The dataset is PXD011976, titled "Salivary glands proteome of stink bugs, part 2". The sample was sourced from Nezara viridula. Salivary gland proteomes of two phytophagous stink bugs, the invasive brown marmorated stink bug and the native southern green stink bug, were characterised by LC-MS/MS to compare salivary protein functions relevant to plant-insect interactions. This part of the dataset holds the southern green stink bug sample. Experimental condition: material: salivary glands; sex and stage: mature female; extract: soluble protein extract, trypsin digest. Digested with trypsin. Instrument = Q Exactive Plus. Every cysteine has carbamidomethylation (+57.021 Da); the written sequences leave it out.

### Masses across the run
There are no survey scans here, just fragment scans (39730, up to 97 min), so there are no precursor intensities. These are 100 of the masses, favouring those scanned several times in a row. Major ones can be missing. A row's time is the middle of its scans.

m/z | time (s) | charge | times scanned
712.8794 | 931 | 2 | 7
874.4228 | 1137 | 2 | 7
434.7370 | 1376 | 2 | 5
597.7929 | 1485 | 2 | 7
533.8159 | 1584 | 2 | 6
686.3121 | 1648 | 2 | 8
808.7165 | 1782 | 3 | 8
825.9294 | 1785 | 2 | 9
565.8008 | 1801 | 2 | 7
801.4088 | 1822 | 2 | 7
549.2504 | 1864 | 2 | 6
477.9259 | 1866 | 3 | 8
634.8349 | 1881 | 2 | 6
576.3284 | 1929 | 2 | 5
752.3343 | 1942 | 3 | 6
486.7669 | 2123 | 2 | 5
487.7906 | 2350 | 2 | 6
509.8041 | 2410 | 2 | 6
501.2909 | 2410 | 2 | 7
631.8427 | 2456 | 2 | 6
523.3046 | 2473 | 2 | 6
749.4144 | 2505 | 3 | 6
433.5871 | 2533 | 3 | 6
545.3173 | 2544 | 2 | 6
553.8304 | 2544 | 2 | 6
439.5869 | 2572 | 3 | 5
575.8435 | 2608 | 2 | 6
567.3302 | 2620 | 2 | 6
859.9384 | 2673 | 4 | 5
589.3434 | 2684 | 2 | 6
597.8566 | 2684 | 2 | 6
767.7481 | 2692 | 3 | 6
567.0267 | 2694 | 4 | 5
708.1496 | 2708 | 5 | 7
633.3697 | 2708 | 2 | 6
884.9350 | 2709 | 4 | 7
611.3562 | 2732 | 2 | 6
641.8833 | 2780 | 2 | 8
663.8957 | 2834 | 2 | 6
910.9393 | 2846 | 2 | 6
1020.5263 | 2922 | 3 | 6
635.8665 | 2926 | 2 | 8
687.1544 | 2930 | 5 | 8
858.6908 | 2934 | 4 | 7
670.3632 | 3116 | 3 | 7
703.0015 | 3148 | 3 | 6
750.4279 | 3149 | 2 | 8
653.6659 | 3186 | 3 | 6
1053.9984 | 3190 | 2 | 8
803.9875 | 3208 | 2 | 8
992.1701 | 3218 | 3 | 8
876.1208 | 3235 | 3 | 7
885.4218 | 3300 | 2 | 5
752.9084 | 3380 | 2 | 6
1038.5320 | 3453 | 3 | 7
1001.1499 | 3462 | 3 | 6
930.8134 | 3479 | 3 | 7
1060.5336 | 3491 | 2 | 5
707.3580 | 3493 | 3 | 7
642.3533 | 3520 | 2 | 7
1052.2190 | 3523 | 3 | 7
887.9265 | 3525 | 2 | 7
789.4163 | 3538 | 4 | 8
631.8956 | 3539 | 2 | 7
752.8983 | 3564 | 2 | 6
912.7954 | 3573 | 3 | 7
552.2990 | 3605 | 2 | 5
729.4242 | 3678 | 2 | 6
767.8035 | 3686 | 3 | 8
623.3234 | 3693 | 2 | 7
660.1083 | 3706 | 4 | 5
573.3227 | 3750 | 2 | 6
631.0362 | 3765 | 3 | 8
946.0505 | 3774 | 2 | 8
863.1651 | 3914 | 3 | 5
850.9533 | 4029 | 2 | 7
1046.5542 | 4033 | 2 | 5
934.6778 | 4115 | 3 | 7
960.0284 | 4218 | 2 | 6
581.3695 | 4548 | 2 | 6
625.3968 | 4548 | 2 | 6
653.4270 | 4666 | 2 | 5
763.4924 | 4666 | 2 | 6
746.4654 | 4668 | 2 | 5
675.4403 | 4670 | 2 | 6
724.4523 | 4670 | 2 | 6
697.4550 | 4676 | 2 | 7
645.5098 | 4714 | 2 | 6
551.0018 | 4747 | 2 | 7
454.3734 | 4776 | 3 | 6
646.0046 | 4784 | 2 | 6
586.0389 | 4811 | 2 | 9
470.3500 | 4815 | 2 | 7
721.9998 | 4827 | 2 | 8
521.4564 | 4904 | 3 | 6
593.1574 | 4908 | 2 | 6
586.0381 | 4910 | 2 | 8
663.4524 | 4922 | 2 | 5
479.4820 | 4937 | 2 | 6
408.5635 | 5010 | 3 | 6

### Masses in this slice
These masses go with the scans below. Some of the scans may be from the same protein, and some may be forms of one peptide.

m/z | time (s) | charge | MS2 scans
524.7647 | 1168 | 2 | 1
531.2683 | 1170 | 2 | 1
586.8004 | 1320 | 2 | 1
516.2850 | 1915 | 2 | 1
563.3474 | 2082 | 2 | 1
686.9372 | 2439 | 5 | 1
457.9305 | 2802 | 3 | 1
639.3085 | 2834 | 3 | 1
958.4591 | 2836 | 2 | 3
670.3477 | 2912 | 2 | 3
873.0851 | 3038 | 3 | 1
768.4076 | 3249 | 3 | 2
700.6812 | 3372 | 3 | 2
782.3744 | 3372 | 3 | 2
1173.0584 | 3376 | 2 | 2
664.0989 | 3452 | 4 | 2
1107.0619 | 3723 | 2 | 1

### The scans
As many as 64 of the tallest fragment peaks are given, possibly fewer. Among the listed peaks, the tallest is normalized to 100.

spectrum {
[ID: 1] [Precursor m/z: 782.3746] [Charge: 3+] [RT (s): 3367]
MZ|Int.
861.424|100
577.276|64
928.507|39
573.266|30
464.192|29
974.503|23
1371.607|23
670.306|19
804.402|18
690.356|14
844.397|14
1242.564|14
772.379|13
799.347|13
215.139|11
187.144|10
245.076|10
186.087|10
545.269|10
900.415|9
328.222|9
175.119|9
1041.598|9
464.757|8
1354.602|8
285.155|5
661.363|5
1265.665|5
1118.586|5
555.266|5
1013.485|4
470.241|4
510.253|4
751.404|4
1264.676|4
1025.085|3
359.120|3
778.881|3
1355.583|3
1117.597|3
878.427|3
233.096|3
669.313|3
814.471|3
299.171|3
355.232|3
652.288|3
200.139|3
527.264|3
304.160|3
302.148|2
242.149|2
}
Annotated peaks:
y1: 175.119
DE internal: 245.076
IGN internal: 285.155
GPF internal: 302.148
y2: 304.160
NDE internal: 359.120
y3: 464.192
a6: 545.269
b6: 573.266
y4: 577.276
PTELND internal: 670.306
y5: 690.356
y13-H2O++: 778.881
y6: 804.402
y7-NH3: 844.397
y7: 861.424
y15-NH3++: 878.427
b9: 900.415
y8: 974.503
b10: 1013.485
b12: 1242.564
b13: 1371.607
Possible peptides:
1. VGDGPFPTELNDEIGNILCER [secure, 99%]

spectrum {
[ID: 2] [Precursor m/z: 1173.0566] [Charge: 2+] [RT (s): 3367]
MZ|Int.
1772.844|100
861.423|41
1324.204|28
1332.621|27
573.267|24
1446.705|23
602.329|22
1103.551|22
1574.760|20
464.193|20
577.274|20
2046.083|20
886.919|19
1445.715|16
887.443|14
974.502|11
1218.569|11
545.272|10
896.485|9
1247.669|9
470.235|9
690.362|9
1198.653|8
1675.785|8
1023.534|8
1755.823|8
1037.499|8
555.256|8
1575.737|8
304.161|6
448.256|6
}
Same neutral mass as scan 1, at another charge and at about the same time. The peaks in common include that scan's b6, y2, y3, y4, y5, y7 and y8.
Annotated peaks:
y2: 304.161
y3: 464.193
a6: 545.272
b6-H2O: 555.256
b6: 573.267
y4: 577.274
y5: 690.362
y7: 861.423
y15++: 886.919
y8: 974.502
y18++: 1037.499
y9: 1103.551
y10: 1218.569
y11: 1332.621
y12: 1445.715
y13: 1574.760
y14: 1675.785
y15-NH3: 1755.823
y15: 1772.844
Possible peptides:
1. VGDGPFPTELNDEIGNILCER [secure, 99%]

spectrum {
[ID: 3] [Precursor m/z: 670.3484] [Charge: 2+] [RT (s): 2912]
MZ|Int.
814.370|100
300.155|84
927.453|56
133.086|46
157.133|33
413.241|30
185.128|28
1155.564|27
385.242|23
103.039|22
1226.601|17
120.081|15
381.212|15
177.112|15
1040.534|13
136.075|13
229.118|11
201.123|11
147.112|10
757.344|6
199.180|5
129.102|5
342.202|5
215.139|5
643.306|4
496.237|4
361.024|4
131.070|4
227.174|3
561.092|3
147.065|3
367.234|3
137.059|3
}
Annotated peaks:
F immonium: 120.081
y1-H2O: 129.102
y1: 147.112
a2: 157.133
b2: 185.128
LL-CO internal: 199.180
DL-CO internal: 201.123
LL internal: 227.174
DL internal: 229.118
b3: 300.155
DLL internal: 342.202
y3: 381.212
a4: 385.242
b4: 413.241
y4: 496.237
y5: 643.306
y6: 757.344
y7: 814.370
y8: 927.453
y9: 1040.534
y10: 1155.564
y11: 1226.601
Possible peptides:
1. IADLLGNFDSFK [secure, 99%]

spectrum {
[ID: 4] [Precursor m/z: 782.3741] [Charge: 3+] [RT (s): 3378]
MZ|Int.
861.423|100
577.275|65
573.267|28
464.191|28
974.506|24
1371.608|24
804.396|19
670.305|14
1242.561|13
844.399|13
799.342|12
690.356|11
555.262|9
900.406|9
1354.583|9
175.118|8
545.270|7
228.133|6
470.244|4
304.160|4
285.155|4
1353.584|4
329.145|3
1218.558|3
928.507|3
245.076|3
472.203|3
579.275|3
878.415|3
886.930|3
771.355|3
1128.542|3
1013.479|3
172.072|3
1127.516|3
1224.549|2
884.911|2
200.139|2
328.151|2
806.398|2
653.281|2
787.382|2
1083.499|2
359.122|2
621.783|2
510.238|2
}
Same precursor as scan 1 and at about the same time. Shared peaks include scan 1's y1, y2, y3, y4, y5, y6, y7 and y8.
Annotated peaks:
GN internal: 172.072
y1: 175.118
LN-CO internal: 200.139
LN internal: 228.133
DE internal: 245.076
IGN internal: 285.155
y2: 304.160
PTE internal: 328.151
b4: 329.145
NDE internal: 359.122
y3: 464.191
ELND internal: 472.203
a6: 545.270
b6-H2O: 555.262
b6: 573.267
y4: 577.275
PTELND internal: 670.305
y5: 690.356
b8: 771.355
y6-NH3: 787.382
y6: 804.396
y7-NH3: 844.399
y7: 861.423
y15-NH3++: 878.415
y15++: 886.930
b9: 900.406
y8: 974.506
b10: 1013.479
b11: 1127.516
y10: 1218.558
b12-H2O: 1224.549
b12: 1242.561
b13-H2O: 1353.584
b13-NH3: 1354.583
b13: 1371.608
Possible peptides:
1. VGDGPFPTELNDEIGNILCER [secure, 99%]

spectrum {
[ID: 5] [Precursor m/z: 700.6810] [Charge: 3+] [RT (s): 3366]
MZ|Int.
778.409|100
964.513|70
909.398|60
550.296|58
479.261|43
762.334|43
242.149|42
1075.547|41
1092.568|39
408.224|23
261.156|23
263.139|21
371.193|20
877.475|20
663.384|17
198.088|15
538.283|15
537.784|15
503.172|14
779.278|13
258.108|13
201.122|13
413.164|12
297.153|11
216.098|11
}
Annotated peaks:
QS-H2O internal: 198.088
QS internal: 216.098
b2: 242.149
QE internal: 258.108
y2: 261.156
b3: 371.193
y3: 408.224
y4: 479.261
y10-H2O++: 537.784
y10-H2O++ M+1: 538.283
y5: 550.296
y6: 663.384
b6: 762.334
y7: 778.409
y8: 877.475
b7: 909.398
y9: 964.513
y10-NH3: 1075.547
y10: 1092.568
Possible peptides:
1. IQEFEDFVQSVDIAAFNK [secure, 99%]

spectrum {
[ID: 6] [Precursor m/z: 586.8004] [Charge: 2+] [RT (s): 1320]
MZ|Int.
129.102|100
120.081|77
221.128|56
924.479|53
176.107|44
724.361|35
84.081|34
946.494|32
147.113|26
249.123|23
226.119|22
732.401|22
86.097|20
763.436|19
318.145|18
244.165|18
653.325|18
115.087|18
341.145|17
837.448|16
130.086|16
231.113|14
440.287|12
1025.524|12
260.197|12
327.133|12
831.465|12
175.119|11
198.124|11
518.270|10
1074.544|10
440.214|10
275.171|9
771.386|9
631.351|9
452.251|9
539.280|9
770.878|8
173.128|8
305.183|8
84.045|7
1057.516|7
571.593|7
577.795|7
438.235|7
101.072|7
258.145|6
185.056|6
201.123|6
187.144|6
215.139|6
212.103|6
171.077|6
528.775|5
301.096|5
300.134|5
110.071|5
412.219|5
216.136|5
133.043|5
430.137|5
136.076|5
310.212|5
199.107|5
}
Annotated peaks:
Q-NH3 immonium: 84.045
K-NH3 immonium: 84.081
L/I immonium: 86.097
Q immonium: 101.072
F immonium: 120.081
y1-H2O: 129.102
y1-NH3: 130.086
Y immonium: 136.076
y1: 147.113
SL-CO internal: 173.128
SL internal: 201.123
a2: 221.128
b2-H2O: 231.113
b2: 249.123
y2-NH3: 258.145
y2: 275.171
b3-H2O: 318.145
y3: 438.235
y4: 539.280
prec-H2O++: 577.795
y5: 653.325
y6: 724.361
y7: 837.448
y8: 924.479
y9: 1025.524
Possible peptides:
1. FTSLANTYQK [secure, 99%]

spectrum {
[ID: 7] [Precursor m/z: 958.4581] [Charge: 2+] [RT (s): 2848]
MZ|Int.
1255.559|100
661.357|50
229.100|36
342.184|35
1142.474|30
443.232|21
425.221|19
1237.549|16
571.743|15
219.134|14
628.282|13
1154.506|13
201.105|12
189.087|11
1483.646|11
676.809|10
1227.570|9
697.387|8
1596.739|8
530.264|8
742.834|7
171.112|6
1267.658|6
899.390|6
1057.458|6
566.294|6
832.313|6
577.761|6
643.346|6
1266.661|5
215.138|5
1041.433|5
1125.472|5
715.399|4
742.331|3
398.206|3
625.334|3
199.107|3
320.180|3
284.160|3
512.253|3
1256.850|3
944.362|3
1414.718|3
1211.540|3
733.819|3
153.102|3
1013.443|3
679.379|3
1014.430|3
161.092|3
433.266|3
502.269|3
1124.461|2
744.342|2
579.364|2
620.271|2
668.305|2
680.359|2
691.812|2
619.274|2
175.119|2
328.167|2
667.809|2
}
Annotated peaks:
TS-CO internal: 161.092
a2: 171.112
TS internal: 189.087
b2: 199.107
PM-CO internal: 201.105
LT internal: 215.138
y2: 219.134
PM internal: 229.100
y3: 320.180
IPM internal: 342.184
y4: 433.266
PMLT internal: 443.232
PMLTS internal: 530.264
b10++: 571.743
b11-H2O++: 619.274
b11++: 628.282
y6-H2O: 643.346
y6: 661.357
b12-H2O++: 667.809
b12-H2O++ M+1: 668.305
b12++: 676.809
b13-NH3++: 733.819
b13++: 742.331
b8: 899.390
b9: 1013.443
b10-H2O: 1124.461
b10: 1142.474
a11: 1227.570
b11-H2O: 1237.549
b11: 1255.559
b13: 1483.646
b14: 1596.739
Possible peptides:
1. TPPSEHSYNEIPMLTSI [secure, 99%]

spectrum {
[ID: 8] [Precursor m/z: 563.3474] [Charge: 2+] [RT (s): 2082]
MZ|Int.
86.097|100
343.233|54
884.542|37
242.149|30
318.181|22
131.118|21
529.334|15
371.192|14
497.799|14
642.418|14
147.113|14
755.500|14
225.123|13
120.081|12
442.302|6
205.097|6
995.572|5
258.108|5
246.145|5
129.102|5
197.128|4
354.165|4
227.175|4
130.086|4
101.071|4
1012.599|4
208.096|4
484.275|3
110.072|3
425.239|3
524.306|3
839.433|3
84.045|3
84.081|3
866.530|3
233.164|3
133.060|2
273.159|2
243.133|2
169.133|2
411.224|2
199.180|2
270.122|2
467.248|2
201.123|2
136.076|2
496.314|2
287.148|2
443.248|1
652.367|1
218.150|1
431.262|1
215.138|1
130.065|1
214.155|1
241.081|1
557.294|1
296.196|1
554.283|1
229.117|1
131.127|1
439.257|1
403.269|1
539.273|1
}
Annotated peaks:
E-H2O immonium: 84.045
K-NH3 immonium: 84.081
L/I immonium: 86.097
Q immonium: 101.071
y1-H2O: 129.102
y1-NH3: 130.086
y1: 147.113
VP-CO internal: 169.133
VP internal: 197.128
LL-CO internal: 199.180
LS internal: 201.123
a2: 214.155
EL-CO internal: 215.138
b2-NH3: 225.123
LL internal: 227.175
b2: 242.149
EL internal: 243.133
QE internal: 258.108
VPV internal: 296.196
y3: 343.233
b3-NH3: 354.165
b3: 371.192
y4: 442.302
ELLS internal: 443.248
b4-NH3: 467.248
b4: 484.275
y9-H2O++: 497.799
y5: 529.334
y6: 642.418
y7: 755.500
y8-H2O: 866.530
y8: 884.542
y9-NH3: 995.572
y9: 1012.599
Possible peptides:
1. IQELLSVPVK [secure, 99%]

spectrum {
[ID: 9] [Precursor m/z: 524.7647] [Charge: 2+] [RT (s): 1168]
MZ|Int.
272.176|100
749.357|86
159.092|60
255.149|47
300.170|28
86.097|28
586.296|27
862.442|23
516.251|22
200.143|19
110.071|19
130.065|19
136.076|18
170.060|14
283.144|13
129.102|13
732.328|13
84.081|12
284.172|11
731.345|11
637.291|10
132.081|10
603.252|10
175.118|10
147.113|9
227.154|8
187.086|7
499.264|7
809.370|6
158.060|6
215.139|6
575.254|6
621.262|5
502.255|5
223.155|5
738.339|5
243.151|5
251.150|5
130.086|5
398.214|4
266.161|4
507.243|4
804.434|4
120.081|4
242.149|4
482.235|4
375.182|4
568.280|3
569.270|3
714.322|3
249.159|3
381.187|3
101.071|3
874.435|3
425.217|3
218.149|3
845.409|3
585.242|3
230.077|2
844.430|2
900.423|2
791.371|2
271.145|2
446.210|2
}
Annotated peaks:
K-NH3 immonium: 84.081
L/I immonium: 86.097
H immonium: 110.071
y1-H2O: 129.102
y1-NH3: 130.086
Y immonium: 136.076
y1: 147.113
W immonium: 159.092
y2-H2O: 266.161
a2: 272.176
y2: 284.172
b2: 300.170
y6++: 375.182
y3-NH3: 381.187
y3: 398.214
y4-NH3: 482.235
y4: 499.264
prec-NH3++: 516.251
y5-H2O: 568.280
y5-NH3: 569.270
y5: 586.296
y6-H2O: 731.345
y6-NH3: 732.328
y6: 749.357
y7-H2O: 844.430
y7-NH3: 845.409
y7: 862.442
Possible peptides:
1. WLYSTNHK [secure, 99%]

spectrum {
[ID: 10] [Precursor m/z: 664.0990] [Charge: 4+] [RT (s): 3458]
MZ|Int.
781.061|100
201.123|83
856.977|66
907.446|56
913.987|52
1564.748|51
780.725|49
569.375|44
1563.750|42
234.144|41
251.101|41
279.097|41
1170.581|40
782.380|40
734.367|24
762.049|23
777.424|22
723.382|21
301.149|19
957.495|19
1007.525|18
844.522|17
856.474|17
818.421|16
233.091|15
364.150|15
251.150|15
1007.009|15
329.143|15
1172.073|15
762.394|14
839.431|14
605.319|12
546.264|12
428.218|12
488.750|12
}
Annotated peaks:
b2: 201.123
y2: 234.144
HL internal: 251.150
GN[+0.9840]GV internal: 329.143
y8++: 488.750
y9++: 546.264
y5: 605.319
y19+++: 723.382
y6: 734.367
y21+++: 780.725
y21+++ M+1: 781.061
y13++: 782.380
y22+++: 818.421
y15++: 907.446
y21++: 1170.581
y13: 1563.750
y13 M+1: 1564.748
Possible peptides:
1. SIIGN[+0.9840]GVVVHLPDLFDELEKNESK [favoured, 65%]

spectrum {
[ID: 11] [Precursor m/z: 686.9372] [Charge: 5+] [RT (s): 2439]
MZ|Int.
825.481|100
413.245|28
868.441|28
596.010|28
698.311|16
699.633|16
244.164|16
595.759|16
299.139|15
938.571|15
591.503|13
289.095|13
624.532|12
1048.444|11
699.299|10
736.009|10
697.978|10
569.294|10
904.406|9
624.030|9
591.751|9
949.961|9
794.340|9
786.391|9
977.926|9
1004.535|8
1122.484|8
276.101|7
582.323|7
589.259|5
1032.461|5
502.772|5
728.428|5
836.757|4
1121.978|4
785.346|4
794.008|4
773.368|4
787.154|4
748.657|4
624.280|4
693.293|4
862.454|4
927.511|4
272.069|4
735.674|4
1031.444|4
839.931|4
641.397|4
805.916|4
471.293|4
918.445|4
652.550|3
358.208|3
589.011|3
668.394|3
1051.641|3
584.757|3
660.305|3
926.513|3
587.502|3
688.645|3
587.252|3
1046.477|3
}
Annotated peaks:
y2: 244.164
b2-NH3: 272.069
b2: 289.095
y3: 358.208
y8++: 413.245
y4: 471.293
PSGIIN internal: 582.323
b12-H2O++: 589.259
y6: 641.397
y12++: 668.394
b19+++: 699.299
b19+++ M+1: 699.633
y7: 728.428
b21+++: 794.008
b21+++ M+1: 794.340
y8: 825.481
y9: 938.571
b19++: 1048.444
y10: 1051.641
b20++: 1121.978
b20++ M+1: 1122.484
Possible peptides:
1. CQGGNNAGHTVVVEHQEYDFHLLPSGIINPK [probable, 90%]

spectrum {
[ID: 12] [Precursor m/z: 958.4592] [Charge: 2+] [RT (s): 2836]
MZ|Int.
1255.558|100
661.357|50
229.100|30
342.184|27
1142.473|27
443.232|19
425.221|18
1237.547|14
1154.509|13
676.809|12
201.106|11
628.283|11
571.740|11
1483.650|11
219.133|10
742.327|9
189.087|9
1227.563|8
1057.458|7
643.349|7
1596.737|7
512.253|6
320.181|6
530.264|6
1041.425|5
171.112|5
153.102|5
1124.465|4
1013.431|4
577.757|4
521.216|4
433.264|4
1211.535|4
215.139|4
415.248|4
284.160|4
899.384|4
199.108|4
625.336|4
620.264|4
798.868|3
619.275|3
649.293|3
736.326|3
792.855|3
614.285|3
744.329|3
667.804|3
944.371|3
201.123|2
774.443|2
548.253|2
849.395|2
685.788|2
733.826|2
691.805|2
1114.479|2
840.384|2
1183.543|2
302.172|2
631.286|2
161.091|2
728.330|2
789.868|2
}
Same precursor as scan 7 and at about the same time. The peaks in common include scan 7's b12++, b13, b13++, b14, y2, y3, y4 and y6.
Annotated peaks:
TS-CO internal: 161.091
a2: 171.112
TS internal: 189.087
b2: 199.108
PM-CO internal: 201.106
y2-H2O: 201.123
LT internal: 215.139
y2: 219.133
PM internal: 229.100
y3-H2O: 302.172
y3: 320.181
IPM internal: 342.184
y4: 433.264
PMLT internal: 443.232
PMLTS internal: 530.264
b10++: 571.740
b11-H2O++: 619.275
b11++: 628.283
b6-H2O: 631.286
y6-H2O: 643.349
b6: 649.293
y6: 661.357
b12-H2O++: 667.804
b12++: 676.809
b7: 736.326
b13++: 742.327
y7: 774.443
b14-H2O++: 789.868
b14++: 798.868
b15-H2O++: 840.384
b15++: 849.395
b8: 899.384
b9: 1013.431
a10: 1114.479
b10-H2O: 1124.465
b10: 1142.473
a11: 1227.563
b11-H2O: 1237.547
b11: 1255.558
b13: 1483.650
b14: 1596.737
Possible peptides:
1. TPPSEHSYNEIPMLTSI [secure, 99%]

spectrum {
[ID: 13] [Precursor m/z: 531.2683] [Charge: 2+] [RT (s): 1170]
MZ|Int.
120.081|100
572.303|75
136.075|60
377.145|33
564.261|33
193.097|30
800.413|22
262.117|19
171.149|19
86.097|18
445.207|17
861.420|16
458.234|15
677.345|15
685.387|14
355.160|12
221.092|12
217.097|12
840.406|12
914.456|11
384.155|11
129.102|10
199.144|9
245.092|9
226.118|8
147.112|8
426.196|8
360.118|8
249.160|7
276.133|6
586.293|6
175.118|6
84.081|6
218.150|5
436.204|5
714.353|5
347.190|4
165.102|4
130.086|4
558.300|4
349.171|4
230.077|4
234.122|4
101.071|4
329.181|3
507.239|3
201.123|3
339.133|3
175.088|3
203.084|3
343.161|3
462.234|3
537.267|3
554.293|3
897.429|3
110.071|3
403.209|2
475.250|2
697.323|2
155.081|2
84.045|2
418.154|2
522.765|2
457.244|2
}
Annotated peaks:
E-H2O immonium: 84.045
K-NH3 immonium: 84.081
L/I immonium: 86.097
Q immonium: 101.071
F immonium: 120.081
y1-H2O: 129.102
y1-NH3: 130.086
y1: 147.112
y2-NH3: 201.123
y2: 218.150
PQ internal: 226.118
ND internal: 230.077
a2: 234.122
b2-NH3: 245.092
b2: 262.117
y3-H2O: 329.181
NDL internal: 343.161
y3: 347.190
PQE internal: 355.160
b3-NH3: 360.118
b3: 377.145
PQEA internal: 426.196
y4-H2O: 457.244
y4: 475.250
y5-H2O: 554.293
y5: 572.303
y6: 685.387
b6-H2O: 697.323
y7: 800.413
y8-NH3: 897.429
y8: 914.456
Possible peptides:
1. FNDLPQEAK [secure, 99%]
Apparently also in the isolation window: GYYLGASSDK, charge 2, m/z 530.75; its peaks: b2 221.092, y3 349.171, b3 384.155, y4 436.204, y5 507.239, y6 564.261, y7 677.345, y8 840.406

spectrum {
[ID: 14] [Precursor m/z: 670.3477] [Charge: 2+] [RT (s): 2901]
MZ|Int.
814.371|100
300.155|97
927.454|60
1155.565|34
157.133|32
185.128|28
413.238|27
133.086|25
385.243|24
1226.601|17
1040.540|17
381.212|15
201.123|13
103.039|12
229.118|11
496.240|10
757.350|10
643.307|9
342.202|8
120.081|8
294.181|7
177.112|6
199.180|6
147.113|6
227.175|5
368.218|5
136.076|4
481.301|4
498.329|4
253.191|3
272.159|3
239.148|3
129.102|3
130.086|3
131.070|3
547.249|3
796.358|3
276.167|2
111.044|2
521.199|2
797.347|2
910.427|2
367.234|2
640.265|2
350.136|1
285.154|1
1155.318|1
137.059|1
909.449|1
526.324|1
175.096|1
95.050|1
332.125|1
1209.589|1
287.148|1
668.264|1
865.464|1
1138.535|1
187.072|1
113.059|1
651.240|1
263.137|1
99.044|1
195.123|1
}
Same precursor as scan 3 and at about the same time. Recurring here: scan 3's y4, y5, y6, y7, y8, y9, y10 and y11.
Annotated peaks:
F immonium: 120.081
y1-H2O: 129.102
y1-NH3: 130.086
y1: 147.113
a2: 157.133
b2: 185.128
AD internal: 187.072
LL-CO internal: 199.180
DL-CO internal: 201.123
LL internal: 227.175
DL internal: 229.118
a3: 272.159
y2-H2O: 276.167
LGN internal: 285.154
y2: 294.181
b3: 300.155
FDS-H2O internal: 332.125
DLL internal: 342.202
FDS internal: 350.136
y3: 381.212
a4: 385.243
b4: 413.238
y4: 496.240
a5: 498.329
b5: 526.324
y5: 643.307
y6: 757.350
y7-H2O: 796.358
y7-NH3: 797.347
y7: 814.371
y8-H2O: 909.449
y8-NH3: 910.427
y8: 927.454
y9: 1040.540
y10-NH3: 1138.535
y10: 1155.565
y11: 1226.601
Possible peptides:
1. IADLLGNFDSFK [secure, 99%]

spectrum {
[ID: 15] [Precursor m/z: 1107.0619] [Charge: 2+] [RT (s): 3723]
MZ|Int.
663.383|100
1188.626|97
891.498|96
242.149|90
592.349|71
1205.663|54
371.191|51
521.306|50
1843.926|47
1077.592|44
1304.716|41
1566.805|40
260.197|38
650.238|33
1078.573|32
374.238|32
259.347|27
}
Compared with scan 5, this peptide measures about 113.09 Da heavier. Shared peaks include that scan's b2 and b3. Moved by the same mass: that scan's y2 to 374.238 (y3 here), y3 to 521.306 (y4 here), y4 to 592.349 (y5 here), y5 to 663.383 (y6 here), y7 to 891.498 (y8 here).
Annotated peaks:
b2: 242.149
y2: 260.197
b3: 371.191
y3: 374.238
y4: 521.306
y5: 592.349
y6: 663.383
y8: 891.498
y10: 1077.592
y11-NH3: 1188.626
y11: 1205.663
y12: 1304.716
y14: 1566.805
Possible peptides:
1. IQEFEDFVQSVDIAAFNKI [secure, 99%]

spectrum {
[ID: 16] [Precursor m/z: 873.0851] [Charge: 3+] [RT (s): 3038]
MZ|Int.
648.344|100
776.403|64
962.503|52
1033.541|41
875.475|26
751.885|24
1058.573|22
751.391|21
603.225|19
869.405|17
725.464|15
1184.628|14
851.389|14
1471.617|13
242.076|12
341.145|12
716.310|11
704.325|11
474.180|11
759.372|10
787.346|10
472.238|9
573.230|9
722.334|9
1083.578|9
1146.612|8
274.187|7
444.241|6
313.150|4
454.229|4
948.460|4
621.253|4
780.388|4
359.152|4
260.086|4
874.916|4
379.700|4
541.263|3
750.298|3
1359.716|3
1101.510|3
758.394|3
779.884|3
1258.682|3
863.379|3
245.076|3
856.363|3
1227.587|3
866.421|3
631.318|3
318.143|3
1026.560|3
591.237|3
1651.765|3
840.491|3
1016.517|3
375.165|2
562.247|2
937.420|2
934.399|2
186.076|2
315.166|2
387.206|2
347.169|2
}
Annotated peaks:
b3-H2O: 242.076
DE internal: 245.076
b3: 260.086
y2: 274.187
SVQ internal: 315.166
b4-H2O: 341.145
b4: 359.152
PNY internal: 375.165
a5: 444.241
b5-H2O: 454.229
b5: 472.238
PSSSD internal: 474.180
b6-H2O: 541.263
PSSSDE internal: 603.225
y5-NH3: 631.318
y5: 648.344
b7-H2O: 704.325
b7: 722.334
y6-NH3: 759.372
y6: 776.403
b8-H2O: 851.389
b8: 869.405
y16++: 874.916
y7: 875.475
y17++: 948.460
y8: 962.503
y9-NH3: 1016.517
y9: 1033.541
y10: 1146.612
b14: 1471.617
Possible peptides:
1. N[+0.9840]GSVLSYFPSSSDELASVQPNYVR [secure, 99%]

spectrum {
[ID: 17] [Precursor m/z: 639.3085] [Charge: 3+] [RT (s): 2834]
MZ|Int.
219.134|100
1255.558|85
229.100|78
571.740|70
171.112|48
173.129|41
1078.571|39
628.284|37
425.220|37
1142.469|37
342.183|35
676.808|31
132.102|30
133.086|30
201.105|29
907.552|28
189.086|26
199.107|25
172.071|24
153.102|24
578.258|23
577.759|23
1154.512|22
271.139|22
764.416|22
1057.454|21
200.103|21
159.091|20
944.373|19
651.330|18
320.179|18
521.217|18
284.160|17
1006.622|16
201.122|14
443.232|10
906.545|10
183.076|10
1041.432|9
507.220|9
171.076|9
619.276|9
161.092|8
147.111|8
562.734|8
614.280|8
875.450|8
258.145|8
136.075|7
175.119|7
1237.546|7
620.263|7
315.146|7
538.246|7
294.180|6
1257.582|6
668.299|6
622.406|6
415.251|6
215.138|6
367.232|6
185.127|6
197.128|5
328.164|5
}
Same neutral mass as scan 12, at another charge and at about the same time. Recurring here: that scan's b2, b10, b10++, b11, b11++, b12++, y2 and y3.
Annotated peaks:
y1: 132.102
Y immonium: 136.075
TS-CO internal: 161.092
TS-H2O internal: 171.076
a2: 171.112
TS internal: 189.086
LT-H2O internal: 197.128
b2: 199.107
PM-CO internal: 201.105
y2-H2O: 201.122
LT internal: 215.138
y2: 219.134
PM internal: 229.100
y3: 320.179
IPM internal: 342.183
y4-H2O: 415.251
PMLT internal: 443.232
b9++: 507.220
b10-H2O++: 562.734
b10++: 571.740
b11-H2O++: 619.276
b11++: 628.284
b12-NH3++: 668.299
b12++: 676.808
b10: 1142.469
b11-H2O: 1237.546
b11: 1255.558
Possible peptides:
1. TPPSEHSYNEIPMLTSI [secure, 99%]

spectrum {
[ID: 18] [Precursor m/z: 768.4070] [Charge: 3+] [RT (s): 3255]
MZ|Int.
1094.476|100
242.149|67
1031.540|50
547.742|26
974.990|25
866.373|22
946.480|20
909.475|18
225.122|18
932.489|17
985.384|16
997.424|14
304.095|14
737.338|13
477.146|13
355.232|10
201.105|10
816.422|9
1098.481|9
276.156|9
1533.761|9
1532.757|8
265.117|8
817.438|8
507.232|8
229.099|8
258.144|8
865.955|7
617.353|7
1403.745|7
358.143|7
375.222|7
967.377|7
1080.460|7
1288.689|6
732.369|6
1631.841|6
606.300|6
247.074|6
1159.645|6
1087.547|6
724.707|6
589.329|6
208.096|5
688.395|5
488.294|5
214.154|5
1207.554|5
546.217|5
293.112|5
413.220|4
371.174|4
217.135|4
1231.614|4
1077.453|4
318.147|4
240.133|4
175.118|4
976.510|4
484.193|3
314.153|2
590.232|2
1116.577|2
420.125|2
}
Annotated peaks:
a2: 214.154
b2-NH3: 225.122
b2: 242.149
y2-H2O: 258.144
y2: 276.156
MSV internal: 318.147
b3: 355.232
y3: 375.222
y5: 617.353
y6: 732.369
y14++: 816.422
y15++: 865.955
y16++: 909.475
y8: 932.489
y17++: 974.990
y18++: 1031.540
y10: 1159.645
y11: 1288.689
y12: 1403.745
y13: 1532.757
y13 M+1: 1533.761
y14: 1631.841
Possible peptides:
1. LQIMSVVEDEKVSIDELVEK [secure, 99%]

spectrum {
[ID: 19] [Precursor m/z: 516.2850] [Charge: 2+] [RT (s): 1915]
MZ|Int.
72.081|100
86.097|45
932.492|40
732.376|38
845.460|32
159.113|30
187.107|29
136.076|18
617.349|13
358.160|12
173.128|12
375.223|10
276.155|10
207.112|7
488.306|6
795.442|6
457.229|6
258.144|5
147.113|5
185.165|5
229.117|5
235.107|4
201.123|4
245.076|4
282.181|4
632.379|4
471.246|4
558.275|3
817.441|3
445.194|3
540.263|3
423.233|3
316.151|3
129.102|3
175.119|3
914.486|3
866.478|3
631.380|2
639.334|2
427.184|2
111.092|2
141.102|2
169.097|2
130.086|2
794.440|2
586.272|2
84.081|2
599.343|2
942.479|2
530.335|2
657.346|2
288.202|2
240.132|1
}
Relative to scan 18, the neutral mass is about 1271.64 Da lighter. Recurring here: that scan's y2, y3, y5, y6 and y8.
Annotated peaks:
V immonium: 72.081
K-NH3 immonium: 84.081
L/I immonium: 86.097
y1-H2O: 129.102
y1-NH3: 130.086
y1: 147.113
a2: 159.113
b2-H2O: 169.097
SI-CO internal: 173.128
b2: 187.107
SI internal: 201.123
ID internal: 229.117
DE internal: 245.076
y2-H2O: 258.144
y2: 276.155
b3-H2O: 282.181
SID internal: 316.151
IDE internal: 358.160
y3: 375.223
y7++: 423.233
SIDE internal: 445.194
DELV internal: 457.229
IDEL internal: 471.246
y4: 488.306
y5-H2O: 599.343
y5: 617.349
b6-H2O: 639.334
b6: 657.346
y6: 732.376
y7: 845.460
y8-H2O: 914.486
y8: 932.492
Possible peptides:
1. VSIDELVEK [secure, 99%]

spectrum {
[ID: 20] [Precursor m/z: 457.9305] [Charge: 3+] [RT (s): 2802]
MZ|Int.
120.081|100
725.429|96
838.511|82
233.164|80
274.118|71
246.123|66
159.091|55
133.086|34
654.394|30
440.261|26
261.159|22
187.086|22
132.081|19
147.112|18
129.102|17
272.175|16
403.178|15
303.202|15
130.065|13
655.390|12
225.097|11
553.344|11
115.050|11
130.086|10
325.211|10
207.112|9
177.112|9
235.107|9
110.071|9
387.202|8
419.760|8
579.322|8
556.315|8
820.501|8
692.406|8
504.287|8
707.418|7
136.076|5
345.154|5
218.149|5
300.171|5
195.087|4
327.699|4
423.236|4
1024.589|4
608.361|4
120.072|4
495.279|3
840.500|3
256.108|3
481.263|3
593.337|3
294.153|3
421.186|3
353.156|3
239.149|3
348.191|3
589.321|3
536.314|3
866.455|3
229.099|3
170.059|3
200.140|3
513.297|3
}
Annotated peaks:
H immonium: 110.071
F immonium: 120.081
y1-H2O: 129.102
y1-NH3: 130.086
y1: 147.112
W immonium: 159.091
HG internal: 195.087
FS-CO internal: 207.112
a2: 233.164
FS internal: 235.107
SW-CO internal: 246.123
SW-H2O internal: 256.108
b2: 261.159
WL-CO internal: 272.175
SW internal: 274.118
HGV internal: 294.153
WL internal: 300.171
y3: 303.202
y6++: 327.699
b3: 348.191
SWL internal: 387.202
FSW-H2O internal: 403.178
y8++: 419.760
FSW internal: 421.186
y4-NH3: 423.236
y4: 440.261
y9-NH3++: 504.287
y5-NH3: 536.314
y5: 553.344
y10++: 556.315
y6: 654.394
y7-H2O: 707.418
y7: 725.429
y8-H2O: 820.501
y8: 838.511
y9: 1024.589
Possible peptides:
1. IFSWLATLHGVK [secure, 99%]

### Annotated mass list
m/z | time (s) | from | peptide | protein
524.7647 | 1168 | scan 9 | WLYSTNHK | CO1
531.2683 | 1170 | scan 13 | FNDLPQEAK | Adenylosuccinate synthetase (A0A9P0EAX0)
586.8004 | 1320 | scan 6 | FTSLANTYQK | Adenylosuccinate synthetase (A0A9P0EAX0)
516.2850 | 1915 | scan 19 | VSIDELVEK | Elongation factor 1-beta (A0A9P0HPP7)
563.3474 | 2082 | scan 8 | IQELLSVPVK | Adenylosuccinate synthetase (A0A9P0EAX0)
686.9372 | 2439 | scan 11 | CQGGNNAGHTVVVEHQEYDFHLLPSGIINPK | Adenylosuccinate synthetase (A0A9P0EAX0)
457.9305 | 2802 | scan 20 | IFSWLATLHGVK | CO1
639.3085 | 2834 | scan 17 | TPPSEHSYNEIPMLTSI | CO1
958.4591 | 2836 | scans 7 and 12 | TPPSEHSYNEIPMLTSI | CO1
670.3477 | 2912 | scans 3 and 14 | IADLLGNFDSFK | Adenylosuccinate synthetase (A0A9P0EAX0)
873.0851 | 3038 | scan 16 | N[+0.9840]GSVLSYFPSSSDELASVQPNYVR | Adenylosuccinate synthetase (A0A9P0EAX0)
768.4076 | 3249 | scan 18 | LQIMSVVEDEKVSIDELVEK | Elongation factor 1-beta (A0A9P0HPP7)
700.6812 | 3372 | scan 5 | IQEFEDFVQSVDIAAFNK | Elongation factor 1-beta (A0A9P0HPP7)
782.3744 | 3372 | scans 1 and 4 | VGDGPFPTELNDEIGNILCER | Adenylosuccinate synthetase (A0A9P0EAX0)
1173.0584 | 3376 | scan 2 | VGDGPFPTELNDEIGNILCER | Adenylosuccinate synthetase (A0A9P0EAX0)
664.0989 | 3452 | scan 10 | SIIGN[+0.9840]GVVVHLPDLFDELEKNESK (uncertain) | Adenylosuccinate synthetase (A0A9P0EAX0), if the peptide is right
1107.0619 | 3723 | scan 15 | IQEFEDFVQSVDIAAFNKI | Elongation factor 1-beta (A0A9P0HPP7)

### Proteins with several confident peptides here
- Scans 1, 2, 3, 4, 6, 8, 11, 13, 14 and 16: 7 peptides of Adenylosuccinate synthetase (NEZAVI_LOCUS3802, A0A9P0EAX0). These scans cover residues 43-73, 159-170, 173-182, 281-301, 358-381, 395-403 and 409-418 of its 433 residues. Scan 10 may belong here too.
- Scans 5, 15, 18 and 19: 4 peptides of Elongation factor 1-beta (NEZAVI_LOCUS13767, A0A9P0HPP7). These scans cover residues 192-230 of its 230 residues.
- Scans 7, 9, 12, 17 and 20: 3 peptides of Cytochrome c oxidase subunit 1 (CO1, B7S637). These scans cover residues 4-11, 318-329 and 496-512 of its 512 residues.